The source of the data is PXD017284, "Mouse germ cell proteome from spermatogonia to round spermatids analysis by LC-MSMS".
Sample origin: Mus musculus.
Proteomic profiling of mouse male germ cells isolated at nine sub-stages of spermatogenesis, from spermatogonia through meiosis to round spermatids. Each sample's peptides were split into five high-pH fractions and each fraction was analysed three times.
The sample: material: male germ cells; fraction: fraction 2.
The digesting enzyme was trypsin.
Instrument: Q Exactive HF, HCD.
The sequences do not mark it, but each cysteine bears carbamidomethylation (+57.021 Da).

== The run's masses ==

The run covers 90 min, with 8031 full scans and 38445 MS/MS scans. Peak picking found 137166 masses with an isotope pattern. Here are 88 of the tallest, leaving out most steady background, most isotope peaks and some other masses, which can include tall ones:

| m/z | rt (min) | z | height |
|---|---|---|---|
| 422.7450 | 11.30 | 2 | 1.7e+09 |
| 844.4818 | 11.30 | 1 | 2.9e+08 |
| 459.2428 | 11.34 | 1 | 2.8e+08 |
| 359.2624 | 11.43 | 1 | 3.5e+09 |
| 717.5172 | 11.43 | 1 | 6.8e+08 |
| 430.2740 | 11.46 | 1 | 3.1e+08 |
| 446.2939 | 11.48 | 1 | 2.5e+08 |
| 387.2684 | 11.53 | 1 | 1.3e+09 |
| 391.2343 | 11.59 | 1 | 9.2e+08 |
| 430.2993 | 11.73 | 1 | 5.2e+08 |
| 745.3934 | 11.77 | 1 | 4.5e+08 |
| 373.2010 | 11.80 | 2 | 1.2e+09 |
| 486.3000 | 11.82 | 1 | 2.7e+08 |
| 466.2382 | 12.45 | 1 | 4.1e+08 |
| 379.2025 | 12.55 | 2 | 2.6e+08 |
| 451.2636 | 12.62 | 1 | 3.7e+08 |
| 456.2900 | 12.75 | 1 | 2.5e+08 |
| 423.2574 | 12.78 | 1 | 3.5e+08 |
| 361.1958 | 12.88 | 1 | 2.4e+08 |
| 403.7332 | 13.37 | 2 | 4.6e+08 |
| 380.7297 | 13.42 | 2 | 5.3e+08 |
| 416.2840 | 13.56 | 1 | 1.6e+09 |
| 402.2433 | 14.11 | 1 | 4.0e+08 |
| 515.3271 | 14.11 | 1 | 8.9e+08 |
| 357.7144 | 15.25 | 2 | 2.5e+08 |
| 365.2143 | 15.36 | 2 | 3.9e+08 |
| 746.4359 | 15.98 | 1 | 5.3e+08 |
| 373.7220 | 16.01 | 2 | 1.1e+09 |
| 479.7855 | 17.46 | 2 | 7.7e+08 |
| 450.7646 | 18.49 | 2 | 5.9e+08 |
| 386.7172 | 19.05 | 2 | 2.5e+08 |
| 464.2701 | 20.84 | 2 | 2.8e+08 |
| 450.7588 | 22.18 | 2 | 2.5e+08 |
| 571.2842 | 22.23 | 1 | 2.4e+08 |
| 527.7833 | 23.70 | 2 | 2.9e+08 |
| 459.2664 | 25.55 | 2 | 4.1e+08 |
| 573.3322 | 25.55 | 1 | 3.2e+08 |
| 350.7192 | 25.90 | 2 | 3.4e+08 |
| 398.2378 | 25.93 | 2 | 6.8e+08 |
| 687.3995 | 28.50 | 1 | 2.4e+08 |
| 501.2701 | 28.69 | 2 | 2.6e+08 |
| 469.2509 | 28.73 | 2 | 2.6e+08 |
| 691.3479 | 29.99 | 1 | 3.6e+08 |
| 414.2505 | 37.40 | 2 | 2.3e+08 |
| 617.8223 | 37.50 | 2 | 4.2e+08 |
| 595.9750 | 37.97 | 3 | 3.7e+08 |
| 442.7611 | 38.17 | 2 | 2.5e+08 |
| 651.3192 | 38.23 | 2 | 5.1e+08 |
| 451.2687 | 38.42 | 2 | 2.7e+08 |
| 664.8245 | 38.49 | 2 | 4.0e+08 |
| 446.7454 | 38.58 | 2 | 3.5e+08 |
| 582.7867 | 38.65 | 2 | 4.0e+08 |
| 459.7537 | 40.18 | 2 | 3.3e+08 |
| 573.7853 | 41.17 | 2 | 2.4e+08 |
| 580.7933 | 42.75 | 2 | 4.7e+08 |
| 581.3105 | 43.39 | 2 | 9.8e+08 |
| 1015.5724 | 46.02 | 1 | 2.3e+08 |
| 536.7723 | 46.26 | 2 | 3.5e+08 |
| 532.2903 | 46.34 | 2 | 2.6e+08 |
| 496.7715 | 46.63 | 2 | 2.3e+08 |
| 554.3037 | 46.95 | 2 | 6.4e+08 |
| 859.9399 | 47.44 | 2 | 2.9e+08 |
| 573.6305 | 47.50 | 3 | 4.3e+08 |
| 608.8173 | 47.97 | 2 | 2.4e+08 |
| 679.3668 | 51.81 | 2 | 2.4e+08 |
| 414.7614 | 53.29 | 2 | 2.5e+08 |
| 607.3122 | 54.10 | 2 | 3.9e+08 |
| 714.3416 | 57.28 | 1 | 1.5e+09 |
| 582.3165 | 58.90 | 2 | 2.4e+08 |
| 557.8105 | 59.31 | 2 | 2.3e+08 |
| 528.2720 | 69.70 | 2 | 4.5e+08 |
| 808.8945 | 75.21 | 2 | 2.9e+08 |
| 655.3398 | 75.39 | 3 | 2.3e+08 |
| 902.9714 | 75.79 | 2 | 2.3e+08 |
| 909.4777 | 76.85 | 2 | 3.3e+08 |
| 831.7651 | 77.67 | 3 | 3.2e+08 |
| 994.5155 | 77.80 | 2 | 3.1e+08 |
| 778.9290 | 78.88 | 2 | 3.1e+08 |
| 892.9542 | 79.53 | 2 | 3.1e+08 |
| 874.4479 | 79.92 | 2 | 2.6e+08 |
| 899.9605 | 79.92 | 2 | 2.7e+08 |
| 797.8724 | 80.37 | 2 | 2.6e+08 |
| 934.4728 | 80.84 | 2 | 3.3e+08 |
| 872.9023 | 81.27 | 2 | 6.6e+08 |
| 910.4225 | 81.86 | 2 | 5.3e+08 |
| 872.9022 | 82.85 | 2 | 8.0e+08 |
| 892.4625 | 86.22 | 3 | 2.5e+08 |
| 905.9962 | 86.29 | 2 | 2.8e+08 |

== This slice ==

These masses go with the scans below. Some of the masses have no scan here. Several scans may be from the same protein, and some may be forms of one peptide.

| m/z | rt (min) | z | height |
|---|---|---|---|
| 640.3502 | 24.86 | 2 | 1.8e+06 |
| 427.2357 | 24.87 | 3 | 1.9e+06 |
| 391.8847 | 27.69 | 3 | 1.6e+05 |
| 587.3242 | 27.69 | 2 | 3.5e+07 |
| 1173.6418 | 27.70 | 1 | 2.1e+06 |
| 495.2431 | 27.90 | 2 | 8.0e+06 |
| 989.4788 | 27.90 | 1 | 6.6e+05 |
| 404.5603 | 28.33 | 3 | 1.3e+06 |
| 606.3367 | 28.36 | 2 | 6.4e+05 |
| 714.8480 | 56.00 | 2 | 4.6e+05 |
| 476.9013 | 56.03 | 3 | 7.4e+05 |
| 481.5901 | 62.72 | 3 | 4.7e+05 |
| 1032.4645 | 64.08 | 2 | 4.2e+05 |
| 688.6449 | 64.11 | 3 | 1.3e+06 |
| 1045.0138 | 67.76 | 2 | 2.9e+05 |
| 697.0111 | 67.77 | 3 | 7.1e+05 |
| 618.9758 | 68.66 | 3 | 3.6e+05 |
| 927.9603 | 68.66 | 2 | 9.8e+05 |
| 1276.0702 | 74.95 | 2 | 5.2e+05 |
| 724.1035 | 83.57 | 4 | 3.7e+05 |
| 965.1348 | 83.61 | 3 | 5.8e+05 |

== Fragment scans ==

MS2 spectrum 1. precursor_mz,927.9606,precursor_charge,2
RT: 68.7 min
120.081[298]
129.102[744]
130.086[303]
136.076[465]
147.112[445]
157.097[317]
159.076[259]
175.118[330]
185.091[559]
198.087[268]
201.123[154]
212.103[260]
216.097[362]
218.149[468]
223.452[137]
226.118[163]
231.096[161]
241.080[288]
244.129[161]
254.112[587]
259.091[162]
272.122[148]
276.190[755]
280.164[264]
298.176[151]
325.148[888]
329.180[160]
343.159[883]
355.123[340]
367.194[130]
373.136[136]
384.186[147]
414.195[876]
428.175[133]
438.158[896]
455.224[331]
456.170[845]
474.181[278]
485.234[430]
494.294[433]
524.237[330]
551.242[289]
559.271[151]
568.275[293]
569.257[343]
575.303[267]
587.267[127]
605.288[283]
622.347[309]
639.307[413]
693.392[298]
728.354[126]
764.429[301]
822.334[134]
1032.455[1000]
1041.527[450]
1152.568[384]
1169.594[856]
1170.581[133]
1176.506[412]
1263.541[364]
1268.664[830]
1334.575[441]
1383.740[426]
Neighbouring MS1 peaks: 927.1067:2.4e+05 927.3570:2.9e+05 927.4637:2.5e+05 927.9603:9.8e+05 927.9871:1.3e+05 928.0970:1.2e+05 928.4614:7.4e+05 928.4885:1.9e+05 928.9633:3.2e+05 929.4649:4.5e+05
Peptide: EENTLVQNYAAQYIAK
Probability: 99%
Protein: B-TFIID TATA-box binding protein associated factor 1 (Btaf1, E9QAE3)
Explained peaks:
120.081[298] n/a
129.102[744] y1-H2O
130.086[303] y1-NH3
136.076[465] Imm-Y
147.112[445] y1
157.097[317] n/a
159.076[259] n/a
175.118[330] n/a
185.091[559] n/a
198.087[268] n/a
201.123[154] y2-NH3
212.103[260] n/a
216.097[362] n/a
218.149[468] y2
223.452[137] n/a
226.118[163] n/a
231.096[161] a2
241.080[288] b2-H2O
244.129[161] n/a
254.112[587] n/a
259.091[162] b2
272.122[148] n/a
276.190[755] n/a
280.164[264] n/a
298.176[151] n/a
325.148[888] n/a
329.180[160] NTL internal
343.159[883] n/a
355.123[340] b3-H2O
367.194[130] n/a
373.136[136] b3
384.186[147] n/a
414.195[876] n/a
428.175[133] n/a
438.158[896] n/a
455.224[331] n/a
456.170[845] b4-H2O
474.181[278] b4
485.234[430] n/a
494.294[433] y4
524.237[330] n/a
551.242[289] n/a
559.271[151] a5
568.275[293] n/a
569.257[343] b5-H2O
575.303[267] n/a
587.267[127] b5
605.288[283] n/a
622.347[309] y5
639.307[413] n/a
693.392[298] y6
728.354[126] n/a
764.429[301] y7
822.334[134] n/a
1032.455[1000] n/a
1041.527[450] y9
1152.568[384] y10-NH3
1169.594[856] y10
1170.581[133] n/a
1176.506[412] n/a
1263.541[364] n/a
1268.664[830] y11
1334.575[441] n/a
1383.740[426] n/a

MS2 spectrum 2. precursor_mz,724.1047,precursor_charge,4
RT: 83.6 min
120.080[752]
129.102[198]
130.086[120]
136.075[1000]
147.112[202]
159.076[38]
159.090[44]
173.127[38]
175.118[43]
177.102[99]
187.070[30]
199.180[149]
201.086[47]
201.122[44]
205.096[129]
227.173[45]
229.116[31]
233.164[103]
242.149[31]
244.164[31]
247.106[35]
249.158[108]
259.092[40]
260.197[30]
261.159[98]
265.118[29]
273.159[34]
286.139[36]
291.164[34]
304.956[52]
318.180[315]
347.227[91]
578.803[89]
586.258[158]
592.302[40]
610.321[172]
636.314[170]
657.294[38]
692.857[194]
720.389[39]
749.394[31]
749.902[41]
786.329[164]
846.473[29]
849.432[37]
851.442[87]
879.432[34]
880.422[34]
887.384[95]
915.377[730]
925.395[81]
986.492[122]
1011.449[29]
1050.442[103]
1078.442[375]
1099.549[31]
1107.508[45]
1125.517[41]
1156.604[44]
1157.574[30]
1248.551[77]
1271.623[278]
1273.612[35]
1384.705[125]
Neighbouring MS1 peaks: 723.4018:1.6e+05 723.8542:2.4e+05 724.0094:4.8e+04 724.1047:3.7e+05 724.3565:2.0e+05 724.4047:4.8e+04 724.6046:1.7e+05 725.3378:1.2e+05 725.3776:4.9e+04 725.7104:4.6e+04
Peptide: GRQEDAEEYLGFILN(deam)GLHEEMLSLK via the M+1 peak
Probability: 90%
Protein: Ubiquitin carboxyl-terminal hydrolase 10 (Usp10, P52479)
Explained peaks:
120.080[752] Imm-F
129.102[198] y1-H2O
130.086[120] y1-NH3
136.075[1000] Imm-Y
147.112[202] y1
159.076[38] DA-CO internal
159.090[44] n/a
173.127[38] LS-CO internal
175.118[43] n/a
177.102[99] GF-CO internal
187.070[30] DA internal
199.180[149] IL-CO internal
201.086[47] AE internal
201.122[44] LS internal
205.096[129] GF internal
227.173[45] IL internal
229.116[31] LN(deam) internal
233.164[103] FI-CO internal
242.149[31] n/a
244.164[31] n/a
247.106[35] n/a
249.158[108] n/a
259.092[40] EE internal
260.197[30] y2
261.159[98] FI internal
265.118[29] n/a
273.159[34] n/a
286.139[36] LN(deam)G internal
291.164[34] n/a
304.956[52] n/a
318.180[315] LGF internal
347.227[91] y3
578.803[89] y10^2
586.258[158] b5
592.302[40] n/a
610.321[172] n/a
636.314[170] y11^2
657.294[38] b6
692.857[194] y12^2
720.389[39] y6
749.394[31] y13^2
749.902[41] y13^2 iso1
786.329[164] b7
846.473[29] n/a
849.432[37] y7
851.442[87] y15^2
879.432[34] n/a
880.422[34] n/a
887.384[95] a8
915.377[730] b8
925.395[81] n/a
986.492[122] y8
1011.449[29] n/a
1050.442[103] a9
1078.442[375] b9
1099.549[31] n/a
1107.508[45] n/a
1125.517[41] n/a
1156.604[44] y10
1157.574[30] n/a
1248.551[77] b11
1271.623[278] y11
1273.612[35] n/a
1384.705[125] y12

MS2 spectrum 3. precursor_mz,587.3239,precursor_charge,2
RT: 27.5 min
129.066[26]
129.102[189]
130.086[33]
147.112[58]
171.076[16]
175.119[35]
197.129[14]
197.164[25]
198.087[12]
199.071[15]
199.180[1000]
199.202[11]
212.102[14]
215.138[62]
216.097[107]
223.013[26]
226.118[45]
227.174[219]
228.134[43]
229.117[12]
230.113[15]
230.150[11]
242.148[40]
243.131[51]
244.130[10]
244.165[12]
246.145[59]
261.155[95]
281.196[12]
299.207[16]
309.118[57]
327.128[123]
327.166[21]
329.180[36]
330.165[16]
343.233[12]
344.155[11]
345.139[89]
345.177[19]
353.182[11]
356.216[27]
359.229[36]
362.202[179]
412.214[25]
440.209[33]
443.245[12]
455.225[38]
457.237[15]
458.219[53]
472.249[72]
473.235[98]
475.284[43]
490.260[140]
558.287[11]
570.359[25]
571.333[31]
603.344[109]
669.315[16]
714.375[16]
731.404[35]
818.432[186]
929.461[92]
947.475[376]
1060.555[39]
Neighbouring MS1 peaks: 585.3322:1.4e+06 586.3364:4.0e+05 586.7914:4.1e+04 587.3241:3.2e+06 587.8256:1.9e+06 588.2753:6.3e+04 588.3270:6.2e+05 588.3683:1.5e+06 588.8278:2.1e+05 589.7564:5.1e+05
Peptide: LIESQIQTNK
Probability: 98%
Protein: Transketolase-like protein 1 (Tktl1, Q99MX0)
Explained peaks:
129.066[26] n/a
129.102[189] y1-H2O
130.086[33] y1-NH3
147.112[58] y1
171.076[16] n/a
175.119[35] n/a
197.129[14] n/a
197.164[25] n/a
198.087[12] SQ-H2O internal
199.071[15] n/a
199.180[1000] a2
199.202[11] n/a
212.102[14] QT-H2O internal
215.138[62] IE-CO internal
216.097[107] SQ internal
223.013[26] n/a
226.118[45] n/a
227.174[219] b2
228.134[43] n/a
229.117[12] n/a
230.113[15] QT internal
230.150[11] n/a
242.148[40] QI internal
243.131[51] IE internal
244.130[10] y2-NH3
244.165[12] n/a
246.145[59] n/a
261.155[95] y2
281.196[12] n/a
299.207[16] n/a
309.118[57] n/a
327.128[123] ESQ-H2O internal
327.166[21] n/a
329.180[36] SQI internal
330.165[16] IES internal
343.233[12] n/a
344.155[11] QTN internal
345.139[89] ESQ internal
345.177[19] y3-NH3
353.182[11] n/a
356.216[27] b3
359.229[36] n/a
362.202[179] y3
412.214[25] n/a
440.209[33] n/a
443.245[12] b4
455.225[38] n/a
457.237[15] SQIQ internal
458.219[53] IESQ internal
472.249[72] y4-H2O
473.235[98] y4-NH3
475.284[43] n/a
490.260[140] y4
558.287[11] n/a
570.359[25] n/a
571.333[31] n/a
603.344[109] y5
669.315[16] n/a
714.375[16] y6-NH3
731.404[35] y6
818.432[186] y7
929.461[92] y8-H2O
947.475[376] y8
1060.555[39] y9

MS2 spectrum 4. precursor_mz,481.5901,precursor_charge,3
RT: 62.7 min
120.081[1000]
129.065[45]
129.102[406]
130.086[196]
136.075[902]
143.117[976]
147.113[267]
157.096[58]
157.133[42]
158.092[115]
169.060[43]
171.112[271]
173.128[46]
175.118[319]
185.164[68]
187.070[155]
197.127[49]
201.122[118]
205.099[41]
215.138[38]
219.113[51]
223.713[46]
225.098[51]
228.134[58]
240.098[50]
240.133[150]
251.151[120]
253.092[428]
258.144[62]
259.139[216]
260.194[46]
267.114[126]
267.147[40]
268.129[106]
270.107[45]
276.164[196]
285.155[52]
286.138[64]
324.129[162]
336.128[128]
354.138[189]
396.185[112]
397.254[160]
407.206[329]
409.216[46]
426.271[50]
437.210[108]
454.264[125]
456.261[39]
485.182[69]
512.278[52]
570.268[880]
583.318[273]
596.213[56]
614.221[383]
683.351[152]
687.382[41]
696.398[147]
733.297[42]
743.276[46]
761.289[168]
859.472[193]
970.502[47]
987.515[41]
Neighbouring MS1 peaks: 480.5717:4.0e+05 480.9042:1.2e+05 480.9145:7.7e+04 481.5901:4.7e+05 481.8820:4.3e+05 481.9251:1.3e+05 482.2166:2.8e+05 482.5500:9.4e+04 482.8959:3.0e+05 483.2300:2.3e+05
Peptide: AVEGVQYIADHLK
Probability: 99%
Protein: Neuronal acetylcholine receptor subunit alpha-4 (Chrna4, O70174)
Explained peaks:
120.081[1000] n/a
129.065[45] n/a
129.102[406] y1-H2O
130.086[196] y1-NH3
136.075[902] Imm-Y
143.117[976] a2
147.113[267] y1
157.096[58] n/a
157.133[42] n/a
158.092[115] n/a
169.060[43] n/a
171.112[271] b2
173.128[46] n/a
175.118[319] n/a
185.164[68] n/a
187.070[155] n/a
197.127[49] n/a
201.122[118] n/a
205.099[41] n/a
215.138[38] n/a
219.113[51] n/a
223.713[46] n/a
225.098[51] n/a
228.134[58] n/a
240.098[50] n/a
240.133[150] n/a
251.151[120] n/a
253.092[428] n/a
258.144[62] n/a
259.139[216] n/a
260.194[46] y2
267.114[126] n/a
267.147[40] n/a
268.129[106] VEG-H2O internal
270.107[45] n/a
276.164[196] n/a
285.155[52] GVQ internal
286.138[64] VEG internal
324.129[162] ADH internal
336.128[128] n/a
354.138[189] n/a
396.185[112] n/a
397.254[160] y3
407.206[329] n/a
409.216[46] n/a
426.271[50] n/a
437.210[108] IADH internal
454.264[125] n/a
456.261[39] n/a
485.182[69] n/a
512.278[52] y4
570.268[880] n/a
583.318[273] y5
596.213[56] n/a
614.221[383] n/a
683.351[152] n/a
687.382[41] n/a
696.398[147] y6
733.297[42] n/a
743.276[46] n/a
761.289[168] n/a
859.472[193] y7
970.502[47] y8-NH3
987.515[41] y8
Another precursor seems to contribute: DHTMEFIYMTR, 3+, precursor 481.88. Ions: y1 at 175.118 | b2 at 253.092 | y2 at 276.164 | b3 at 354.138 | y3 at 407.206 | b4 at 485.182 | y4 at 570.268 | b5 at 614.221 | y5 at 683.351 | b6 at 761.289

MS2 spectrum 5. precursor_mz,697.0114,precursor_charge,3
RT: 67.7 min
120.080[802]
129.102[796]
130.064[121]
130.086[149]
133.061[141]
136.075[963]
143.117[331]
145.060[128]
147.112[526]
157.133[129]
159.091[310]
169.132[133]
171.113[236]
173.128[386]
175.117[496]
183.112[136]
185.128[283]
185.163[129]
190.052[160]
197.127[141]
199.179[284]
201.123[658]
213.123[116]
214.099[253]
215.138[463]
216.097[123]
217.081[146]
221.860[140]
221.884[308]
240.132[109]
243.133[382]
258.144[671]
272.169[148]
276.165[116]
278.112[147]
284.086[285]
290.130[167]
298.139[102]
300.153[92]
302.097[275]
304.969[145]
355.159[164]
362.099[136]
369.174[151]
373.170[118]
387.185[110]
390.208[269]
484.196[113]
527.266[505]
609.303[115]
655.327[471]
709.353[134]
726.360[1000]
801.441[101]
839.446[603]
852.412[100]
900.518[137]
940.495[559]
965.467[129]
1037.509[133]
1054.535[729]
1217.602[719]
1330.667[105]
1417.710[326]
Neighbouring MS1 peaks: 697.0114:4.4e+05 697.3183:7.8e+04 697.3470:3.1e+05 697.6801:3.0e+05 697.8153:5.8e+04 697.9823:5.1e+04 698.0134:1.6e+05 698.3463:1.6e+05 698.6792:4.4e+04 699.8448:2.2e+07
Peptide: SGLEGDISLYNTLAQHNTR
Probability: 99%
Protein: Terminal uridylyltransferase 4 (Tut4, B2RX14)
Explained peaks:
120.080[802] n/a
129.102[796] n/a
130.064[121] n/a
130.086[149] n/a
133.061[141] n/a
136.075[963] Imm-Y
143.117[331] GL-CO internal
145.060[128] b2
147.112[526] n/a
157.133[129] LA-CO internal
159.091[310] n/a
169.132[133] n/a
171.113[236] GL internal
173.128[386] IS-CO internal
175.117[496] y1
183.112[136] IS-H2O internal
185.128[283] LA internal
185.163[129] n/a
190.052[160] n/a
197.127[141] TL-H2O internal
199.179[284] n/a
201.123[658] IS internal
213.123[116] n/a
214.099[253] n/a
215.138[463] TL internal
216.097[123] NT internal
217.081[146] n/a
221.860[140] n/a
221.884[308] n/a
240.132[109] b3-H2O
243.133[382] LE internal
258.144[671] b3
272.169[148] n/a
276.165[116] y2
278.112[147] YN internal
284.086[285] EGD-H2O internal
290.130[167] n/a
298.139[102] n/a
300.153[92] GLE internal
302.097[275] EGD internal
304.969[145] n/a
355.159[164] n/a
362.099[136] n/a
369.174[151] b4-H2O
373.170[118] GDIS internal
387.185[110] b4
390.208[269] y3
484.196[113] n/a
527.266[505] y4
609.303[115] y10^2
655.327[471] y5
709.353[134] y12^2
726.360[1000] y6
801.441[101] n/a
839.446[603] y7
852.412[100] n/a
900.518[137] n/a
940.495[559] y8
965.467[129] n/a
1037.509[133] y9-NH3
1054.535[729] y9
1217.602[719] y10
1330.667[105] n/a
1417.710[326] y12

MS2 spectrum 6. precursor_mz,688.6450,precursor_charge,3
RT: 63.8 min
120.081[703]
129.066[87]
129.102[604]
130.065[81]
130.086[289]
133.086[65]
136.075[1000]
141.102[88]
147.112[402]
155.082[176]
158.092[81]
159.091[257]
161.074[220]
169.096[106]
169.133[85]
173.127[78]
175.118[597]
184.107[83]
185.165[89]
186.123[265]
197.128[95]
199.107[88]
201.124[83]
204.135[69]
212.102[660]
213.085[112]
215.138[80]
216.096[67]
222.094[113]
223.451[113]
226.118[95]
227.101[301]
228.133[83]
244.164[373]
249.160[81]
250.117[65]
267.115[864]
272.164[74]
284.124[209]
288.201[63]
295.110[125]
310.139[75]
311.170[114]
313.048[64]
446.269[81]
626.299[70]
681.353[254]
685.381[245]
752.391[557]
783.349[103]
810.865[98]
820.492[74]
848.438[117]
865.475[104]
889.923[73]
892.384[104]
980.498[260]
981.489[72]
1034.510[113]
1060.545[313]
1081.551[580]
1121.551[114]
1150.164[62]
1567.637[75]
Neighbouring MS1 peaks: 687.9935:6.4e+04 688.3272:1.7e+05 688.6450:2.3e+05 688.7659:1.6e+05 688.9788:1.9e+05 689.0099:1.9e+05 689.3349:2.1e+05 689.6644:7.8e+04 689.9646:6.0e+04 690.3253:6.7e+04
Peptide: GMPNVEDAESWYGRPMPK
Probability: 90%
Protein: Transketolase-like protein 1 (Tktl1, Q99MX0)
Explained peaks:
120.081[703] n/a
129.066[87] n/a
129.102[604] y1-H2O
130.065[81] n/a
130.086[289] y1-NH3
133.086[65] n/a
136.075[1000] Imm-Y
141.102[88] n/a
147.112[402] y1
155.082[176] n/a
158.092[81] n/a
159.091[257] Imm-W
161.074[220] a2
169.096[106] n/a
169.133[85] n/a
173.127[78] n/a
175.118[597] n/a
184.107[83] n/a
185.165[89] n/a
186.123[265] n/a
197.128[95] n/a
199.107[88] n/a
201.124[83] n/a
204.135[69] n/a
212.102[660] n/a
213.085[112] n/a
215.138[80] n/a
216.096[67] n/a
222.094[113] n/a
223.451[113] n/a
226.118[95] n/a
227.101[301] n/a
228.133[83] n/a
244.164[373] y2
249.160[81] n/a
250.117[65] n/a
267.115[864] n/a
272.164[74] n/a
284.124[209] n/a
288.201[63] n/a
295.110[125] n/a
310.139[75] n/a
311.170[114] PNV internal
313.048[64] n/a
446.269[81] n/a
626.299[70] n/a
681.353[254] n/a
685.381[245] y6
752.391[557] n/a
783.349[103] y13^2
810.865[98] n/a
820.492[74] n/a
848.438[117] y7
865.475[104] n/a
889.923[73] y15^2
892.384[104] n/a
980.498[260] n/a
981.489[72] n/a
1034.510[113] y8
1060.545[313] n/a
1081.551[580] n/a
1121.551[114] y9
1150.164[62] n/a
1567.637[75] n/a

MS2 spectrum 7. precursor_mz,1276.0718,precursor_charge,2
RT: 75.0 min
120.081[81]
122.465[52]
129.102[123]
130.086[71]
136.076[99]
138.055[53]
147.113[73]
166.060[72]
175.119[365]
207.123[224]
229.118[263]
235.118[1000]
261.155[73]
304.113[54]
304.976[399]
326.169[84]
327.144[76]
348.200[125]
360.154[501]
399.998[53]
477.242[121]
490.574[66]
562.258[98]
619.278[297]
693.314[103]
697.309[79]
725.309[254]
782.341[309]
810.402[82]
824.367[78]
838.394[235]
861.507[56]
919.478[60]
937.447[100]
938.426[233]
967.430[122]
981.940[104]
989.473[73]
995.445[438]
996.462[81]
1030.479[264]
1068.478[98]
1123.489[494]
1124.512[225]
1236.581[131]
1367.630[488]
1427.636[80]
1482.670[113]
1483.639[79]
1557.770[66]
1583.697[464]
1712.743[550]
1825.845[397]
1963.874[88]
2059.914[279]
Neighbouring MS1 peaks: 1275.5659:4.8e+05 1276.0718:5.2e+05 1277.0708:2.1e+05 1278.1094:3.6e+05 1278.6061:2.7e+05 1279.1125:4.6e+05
Peptide: LDMMPHLETDMIQGGVYGSGGGER via the M+1 peak
Probability: 99%
Protein: A-kinase anchor protein 8-like (Akap8l, Q9R0L7)
Explained peaks:
120.081[81] n/a
122.465[52] n/a
129.102[123] n/a
130.086[71] n/a
136.076[99] Imm-Y
138.055[53] n/a
147.113[73] n/a
166.060[72] n/a
175.119[365] y1
207.123[224] PH-CO internal
229.118[263] b2
235.118[1000] PH internal
261.155[73] n/a
304.113[54] n/a
304.976[399] n/a
326.169[84] n/a
327.144[76] n/a
348.200[125] PHL internal
360.154[501] b3
399.998[53] n/a
477.242[121] PHLE internal
490.574[66] n/a
562.258[98] y6
619.278[297] y7
693.314[103] PHLETD internal
697.309[79] a6
725.309[254] b6
782.341[309] y8
810.402[82] a7
824.367[78] n/a
838.394[235] b7
861.507[56] n/a
919.478[60] n/a
937.447[100] n/a
938.426[233] y10
967.430[122] b8
981.940[104] y19^2
989.473[73] n/a
995.445[438] y11
996.462[81] n/a
1030.479[264] y20^2
1068.478[98] b9
1123.489[494] n/a
1124.512[225] n/a
1236.581[131] y13
1367.630[488] y14
1427.636[80] b12
1482.670[113] y15
1483.639[79] n/a
1557.770[66] n/a
1583.697[464] y16
1712.743[550] y17
1825.845[397] y18
1963.874[88] n/a
2059.914[279] y20

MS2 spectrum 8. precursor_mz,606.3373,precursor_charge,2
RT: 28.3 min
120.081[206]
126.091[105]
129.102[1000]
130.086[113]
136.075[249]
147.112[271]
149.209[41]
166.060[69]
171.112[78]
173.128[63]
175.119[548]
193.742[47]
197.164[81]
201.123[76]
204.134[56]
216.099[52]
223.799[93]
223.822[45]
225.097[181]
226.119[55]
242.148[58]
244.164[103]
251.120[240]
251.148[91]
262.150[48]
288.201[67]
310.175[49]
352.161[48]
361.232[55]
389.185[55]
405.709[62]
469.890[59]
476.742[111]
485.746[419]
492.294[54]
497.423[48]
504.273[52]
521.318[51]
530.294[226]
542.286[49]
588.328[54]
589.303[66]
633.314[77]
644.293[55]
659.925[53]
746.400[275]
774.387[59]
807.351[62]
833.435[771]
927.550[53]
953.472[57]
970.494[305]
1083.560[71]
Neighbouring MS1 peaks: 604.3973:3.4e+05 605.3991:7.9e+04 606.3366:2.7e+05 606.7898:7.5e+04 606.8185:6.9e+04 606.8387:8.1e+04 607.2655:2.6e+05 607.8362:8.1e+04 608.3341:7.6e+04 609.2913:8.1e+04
Peptide: KIHSLEELSR
Probability: 99%
Protein: UDP-N-acetylglucosamine transferase subunit ALG14 (Alg14, Q9D081)
Explained peaks:
120.081[206] n/a
126.091[105] n/a
129.102[1000] n/a
130.086[113] n/a
136.075[249] n/a
147.112[271] n/a
149.209[41] n/a
166.060[69] n/a
171.112[78] n/a
173.128[63] n/a
175.119[548] y1
193.742[47] n/a
197.164[81] n/a
201.123[76] n/a
204.134[56] n/a
216.099[52] n/a
223.799[93] n/a
223.822[45] n/a
225.097[181] n/a
226.119[55] n/a
242.148[58] n/a
244.164[103] n/a
251.120[240] n/a
251.148[91] n/a
262.150[48] y2
288.201[67] n/a
310.175[49] n/a
352.161[48] n/a
361.232[55] b3-H2O
389.185[55] n/a
405.709[62] n/a
469.890[59] n/a
476.742[111] y8-H2O^2
485.746[419] y8^2
492.294[54] n/a
497.423[48] n/a
504.273[52] y4
521.318[51] n/a
530.294[226] n/a
542.286[49] y9^2
588.328[54] n/a
589.303[66] n/a
633.314[77] y5
644.293[55] n/a
659.925[53] n/a
746.400[275] y6
774.387[59] n/a
807.351[62] n/a
833.435[771] y7
927.550[53] n/a
953.472[57] y8-NH3
970.494[305] y8
1083.560[71] y9

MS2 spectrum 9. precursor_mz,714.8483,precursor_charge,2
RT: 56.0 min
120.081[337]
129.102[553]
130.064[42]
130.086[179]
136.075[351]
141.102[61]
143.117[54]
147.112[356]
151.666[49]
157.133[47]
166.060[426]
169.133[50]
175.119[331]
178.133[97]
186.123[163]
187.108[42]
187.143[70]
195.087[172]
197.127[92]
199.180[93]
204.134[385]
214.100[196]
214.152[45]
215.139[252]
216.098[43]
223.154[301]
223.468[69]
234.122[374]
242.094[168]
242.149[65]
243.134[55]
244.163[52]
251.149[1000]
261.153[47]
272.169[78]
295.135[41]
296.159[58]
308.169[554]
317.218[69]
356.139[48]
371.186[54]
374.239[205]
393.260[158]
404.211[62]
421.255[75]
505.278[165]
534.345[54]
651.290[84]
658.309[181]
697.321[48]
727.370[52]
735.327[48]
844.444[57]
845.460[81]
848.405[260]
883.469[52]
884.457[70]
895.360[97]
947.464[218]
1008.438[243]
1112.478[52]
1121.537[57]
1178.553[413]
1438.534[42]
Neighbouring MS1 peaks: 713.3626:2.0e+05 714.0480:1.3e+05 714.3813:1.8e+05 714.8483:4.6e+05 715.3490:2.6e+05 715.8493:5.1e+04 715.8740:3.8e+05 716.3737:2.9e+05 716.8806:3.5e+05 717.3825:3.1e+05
Peptide: LHGILCDDMGLGK
Probability: 99%
Protein: B-TFIID TATA-box binding protein associated factor 1 (Btaf1, E9QAE3)
Explained peaks:
120.081[337] n/a
129.102[553] y1-H2O
130.064[42] n/a
130.086[179] y1-NH3
136.075[351] n/a
141.102[61] n/a
143.117[54] n/a
147.112[356] y1
151.666[49] n/a
157.133[47] n/a
166.060[426] n/a
169.133[50] n/a
175.119[331] n/a
178.133[97] n/a
186.123[163] y2-H2O
187.108[42] y2-NH3
187.143[70] n/a
195.087[172] HG internal
197.127[92] n/a
199.180[93] n/a
204.134[385] y2
214.100[196] n/a
214.152[45] n/a
215.139[252] n/a
216.098[43] n/a
223.154[301] a2
223.468[69] n/a
234.122[374] n/a
242.094[168] n/a
242.149[65] n/a
243.134[55] n/a
244.163[52] n/a
251.149[1000] b2
261.153[47] n/a
272.169[78] n/a
295.135[41] n/a
296.159[58] n/a
308.169[554] b3
317.218[69] y3
356.139[48] n/a
371.186[54] n/a
374.239[205] y4
393.260[158] a4
404.211[62] n/a
421.255[75] b4
505.278[165] y5
534.345[54] b5
651.290[84] n/a
658.309[181] y12^2
697.321[48] n/a
727.370[52] n/a
735.327[48] y7
844.444[57] n/a
845.460[81] n/a
848.405[260] n/a
883.469[52] n/a
884.457[70] n/a
895.360[97] y8
947.464[218] n/a
1008.438[243] y9
1112.478[52] b10
1121.537[57] y10
1178.553[413] y11
1438.534[42] n/a

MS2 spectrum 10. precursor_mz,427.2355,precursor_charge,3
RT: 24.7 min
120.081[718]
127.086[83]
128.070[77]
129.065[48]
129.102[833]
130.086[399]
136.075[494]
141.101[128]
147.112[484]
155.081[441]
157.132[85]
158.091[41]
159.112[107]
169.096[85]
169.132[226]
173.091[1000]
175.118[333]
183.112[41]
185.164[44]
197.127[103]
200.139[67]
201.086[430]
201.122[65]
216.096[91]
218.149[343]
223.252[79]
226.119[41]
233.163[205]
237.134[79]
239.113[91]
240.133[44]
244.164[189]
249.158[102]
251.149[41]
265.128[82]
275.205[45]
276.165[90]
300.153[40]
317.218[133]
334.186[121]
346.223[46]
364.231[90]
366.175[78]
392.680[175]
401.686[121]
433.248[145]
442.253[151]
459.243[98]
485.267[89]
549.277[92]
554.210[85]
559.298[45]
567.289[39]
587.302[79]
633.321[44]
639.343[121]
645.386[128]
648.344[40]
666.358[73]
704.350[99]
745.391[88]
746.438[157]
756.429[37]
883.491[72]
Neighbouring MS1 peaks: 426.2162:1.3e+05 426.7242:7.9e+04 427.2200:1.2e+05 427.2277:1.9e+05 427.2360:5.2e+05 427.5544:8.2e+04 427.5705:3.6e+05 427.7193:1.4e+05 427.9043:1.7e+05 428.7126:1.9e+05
Peptide: AEPVHTAASVVAK
Probability: 99%
Protein: Mitogen-activated protein kinase 7 (Mapk7, Q9WVS8)
Explained peaks:
120.081[718] n/a
127.086[83] n/a
128.070[77] n/a
129.065[48] n/a
129.102[833] y1-H2O
130.086[399] y1-NH3
136.075[494] n/a
141.101[128] n/a
147.112[484] y1
155.081[441] n/a
157.132[85] n/a
158.091[41] n/a
159.112[107] y3^2
169.096[85] n/a
169.132[226] n/a
173.091[1000] a2
175.118[333] n/a
183.112[41] n/a
185.164[44] n/a
197.127[103] n/a
200.139[67] y2-H2O
201.086[430] b2
201.122[65] y2-NH3
216.096[91] n/a
218.149[343] y2
223.252[79] n/a
226.119[41] n/a
233.163[205] n/a
237.134[79] n/a
239.113[91] n/a
240.133[44] n/a
244.164[189] n/a
249.158[102] n/a
251.149[41] n/a
265.128[82] n/a
275.205[45] n/a
276.165[90] n/a
300.153[40] n/a
317.218[133] y3
334.186[121] PVH internal
346.223[46] n/a
364.231[90] n/a
366.175[78] n/a
392.680[175] n/a
401.686[121] n/a
433.248[145] y9-H2O^2
442.253[151] y9^2
459.243[98] n/a
485.267[89] n/a
549.277[92] n/a
554.210[85] n/a
559.298[45] n/a
567.289[39] n/a
587.302[79] n/a
633.321[44] n/a
639.343[121] n/a
645.386[128] y7
648.344[40] n/a
666.358[73] n/a
704.350[99] n/a
745.391[88] n/a
746.438[157] y8
756.429[37] n/a
883.491[72] y9

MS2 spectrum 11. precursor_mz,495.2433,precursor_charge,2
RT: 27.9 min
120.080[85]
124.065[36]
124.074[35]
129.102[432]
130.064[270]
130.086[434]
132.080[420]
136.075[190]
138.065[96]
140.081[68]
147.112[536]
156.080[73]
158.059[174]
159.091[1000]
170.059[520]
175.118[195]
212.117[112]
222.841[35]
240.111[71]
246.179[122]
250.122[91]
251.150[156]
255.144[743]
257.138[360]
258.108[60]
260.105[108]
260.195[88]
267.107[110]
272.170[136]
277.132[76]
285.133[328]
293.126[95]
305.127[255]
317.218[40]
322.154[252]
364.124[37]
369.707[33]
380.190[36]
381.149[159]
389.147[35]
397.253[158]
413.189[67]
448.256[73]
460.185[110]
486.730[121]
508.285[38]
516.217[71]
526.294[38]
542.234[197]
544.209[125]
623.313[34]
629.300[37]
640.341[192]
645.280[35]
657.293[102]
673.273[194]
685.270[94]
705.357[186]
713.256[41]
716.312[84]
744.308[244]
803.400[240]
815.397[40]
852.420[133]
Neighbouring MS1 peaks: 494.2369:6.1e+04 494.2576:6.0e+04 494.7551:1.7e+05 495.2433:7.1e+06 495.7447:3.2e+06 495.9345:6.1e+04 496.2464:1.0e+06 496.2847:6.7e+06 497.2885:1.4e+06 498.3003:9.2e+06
Peptide: HFGAEMAVK
Probability: 99%
Protein: B-TFIID TATA-box binding protein associated factor 1 (Btaf1, E9QAE3)
Explained peaks:
120.080[85] Imm-F
124.065[36] n/a
124.074[35] n/a
129.102[432] y1-H2O
130.064[270] n/a
130.086[434] y1-NH3
132.080[420] n/a
136.075[190] n/a
138.065[96] n/a
140.081[68] n/a
147.112[536] y1
156.080[73] n/a
158.059[174] n/a
159.091[1000] n/a
170.059[520] n/a
175.118[195] n/a
212.117[112] n/a
222.841[35] n/a
240.111[71] n/a
246.179[122] y2
250.122[91] n/a
251.150[156] n/a
255.144[743] n/a
257.138[360] a2
258.108[60] GAE internal
260.105[108] n/a
260.195[88] n/a
267.107[110] n/a
272.170[136] n/a
277.132[76] n/a
285.133[328] b2
293.126[95] n/a
305.127[255] n/a
317.218[40] y3
322.154[252] n/a
364.124[37] n/a
369.707[33] n/a
380.190[36] n/a
381.149[159] n/a
389.147[35] GAEM internal
397.253[158] n/a
413.189[67] b4
448.256[73] y4
460.185[110] n/a
486.730[121] precursor-NH3^2
508.285[38] n/a
516.217[71] n/a
526.294[38] n/a
542.234[197] b5
544.209[125] n/a
623.313[34] n/a
629.300[37] n/a
640.341[192] n/a
645.280[35] a6
657.293[102] n/a
673.273[194] b6
685.270[94] n/a
705.357[186] y7
713.256[41] n/a
716.312[84] a7
744.308[244] b7
803.400[240] n/a
815.397[40] n/a
852.420[133] y8

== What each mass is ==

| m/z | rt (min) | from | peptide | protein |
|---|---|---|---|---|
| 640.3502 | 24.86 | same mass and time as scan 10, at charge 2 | AEPVHTAASVVAK | Mapk7 |
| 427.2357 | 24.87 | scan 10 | AEPVHTAASVVAK | Mapk7 |
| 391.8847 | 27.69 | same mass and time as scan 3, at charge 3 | LIESQIQTNK | Tktl1 |
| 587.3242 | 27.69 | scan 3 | LIESQIQTNK | Tktl1 |
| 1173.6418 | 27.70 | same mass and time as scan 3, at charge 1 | LIESQIQTNK | Tktl1 |
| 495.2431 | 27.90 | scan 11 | HFGAEMAVK | Btaf1 |
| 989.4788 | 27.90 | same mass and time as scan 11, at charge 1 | HFGAEMAVK | Btaf1 |
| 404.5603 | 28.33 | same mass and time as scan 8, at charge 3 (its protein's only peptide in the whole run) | KIHSLEELSR | Alg14 (rests on one peptide) |
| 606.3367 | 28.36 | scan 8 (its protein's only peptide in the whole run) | KIHSLEELSR | Alg14 (rests on one peptide) |
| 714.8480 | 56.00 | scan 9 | LHGILCDDMGLGK | Btaf1 |
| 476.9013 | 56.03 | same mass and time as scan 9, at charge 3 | LHGILCDDMGLGK | Btaf1 |
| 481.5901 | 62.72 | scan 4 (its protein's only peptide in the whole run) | AVEGVQYIADHLK | Chrna4 (rests on one peptide) |
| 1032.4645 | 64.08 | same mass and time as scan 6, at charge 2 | GMPNVEDAESWYGRPMPK | Tktl1 |
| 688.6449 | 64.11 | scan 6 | GMPNVEDAESWYGRPMPK | Tktl1 |
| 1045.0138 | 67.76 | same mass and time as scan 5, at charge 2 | SGLEGDISLYNTLAQHNTR | Tut4 |
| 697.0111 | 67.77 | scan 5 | SGLEGDISLYNTLAQHNTR | Tut4 |
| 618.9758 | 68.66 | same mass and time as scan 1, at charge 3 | EENTLVQNYAAQYIAK | Btaf1 |
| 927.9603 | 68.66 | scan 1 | EENTLVQNYAAQYIAK | Btaf1 |
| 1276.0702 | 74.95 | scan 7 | LDMMPHLETDMIQGGVYGSGGGER via the M+1 peak | Akap8l |
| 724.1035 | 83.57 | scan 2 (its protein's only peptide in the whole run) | GRQEDAEEYLGFILN(deam)GLHEEMLSLK via the M+1 peak | Usp10 (rests on one peptide) |
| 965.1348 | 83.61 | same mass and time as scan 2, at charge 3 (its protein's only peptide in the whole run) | GRQEDAEEYLGFILN(deam)GLHEEMLSLK via the M+1 peak | Usp10 (rests on one peptide) |

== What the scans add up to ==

- Scans 1, 9 and 11: 3 peptides of B-TFIID TATA-box binding protein associated factor 1 (Btaf1, E9QAE3). These scans cover residues 887-902, 1036-1044 and 1284-1296 of its 1848 residues.
- Scans 3 and 6: 2 peptides of Transketolase-like protein 1 (Tktl1, Q99MX0). These scans cover residues 220-237 and 246-255 of its 595 residues.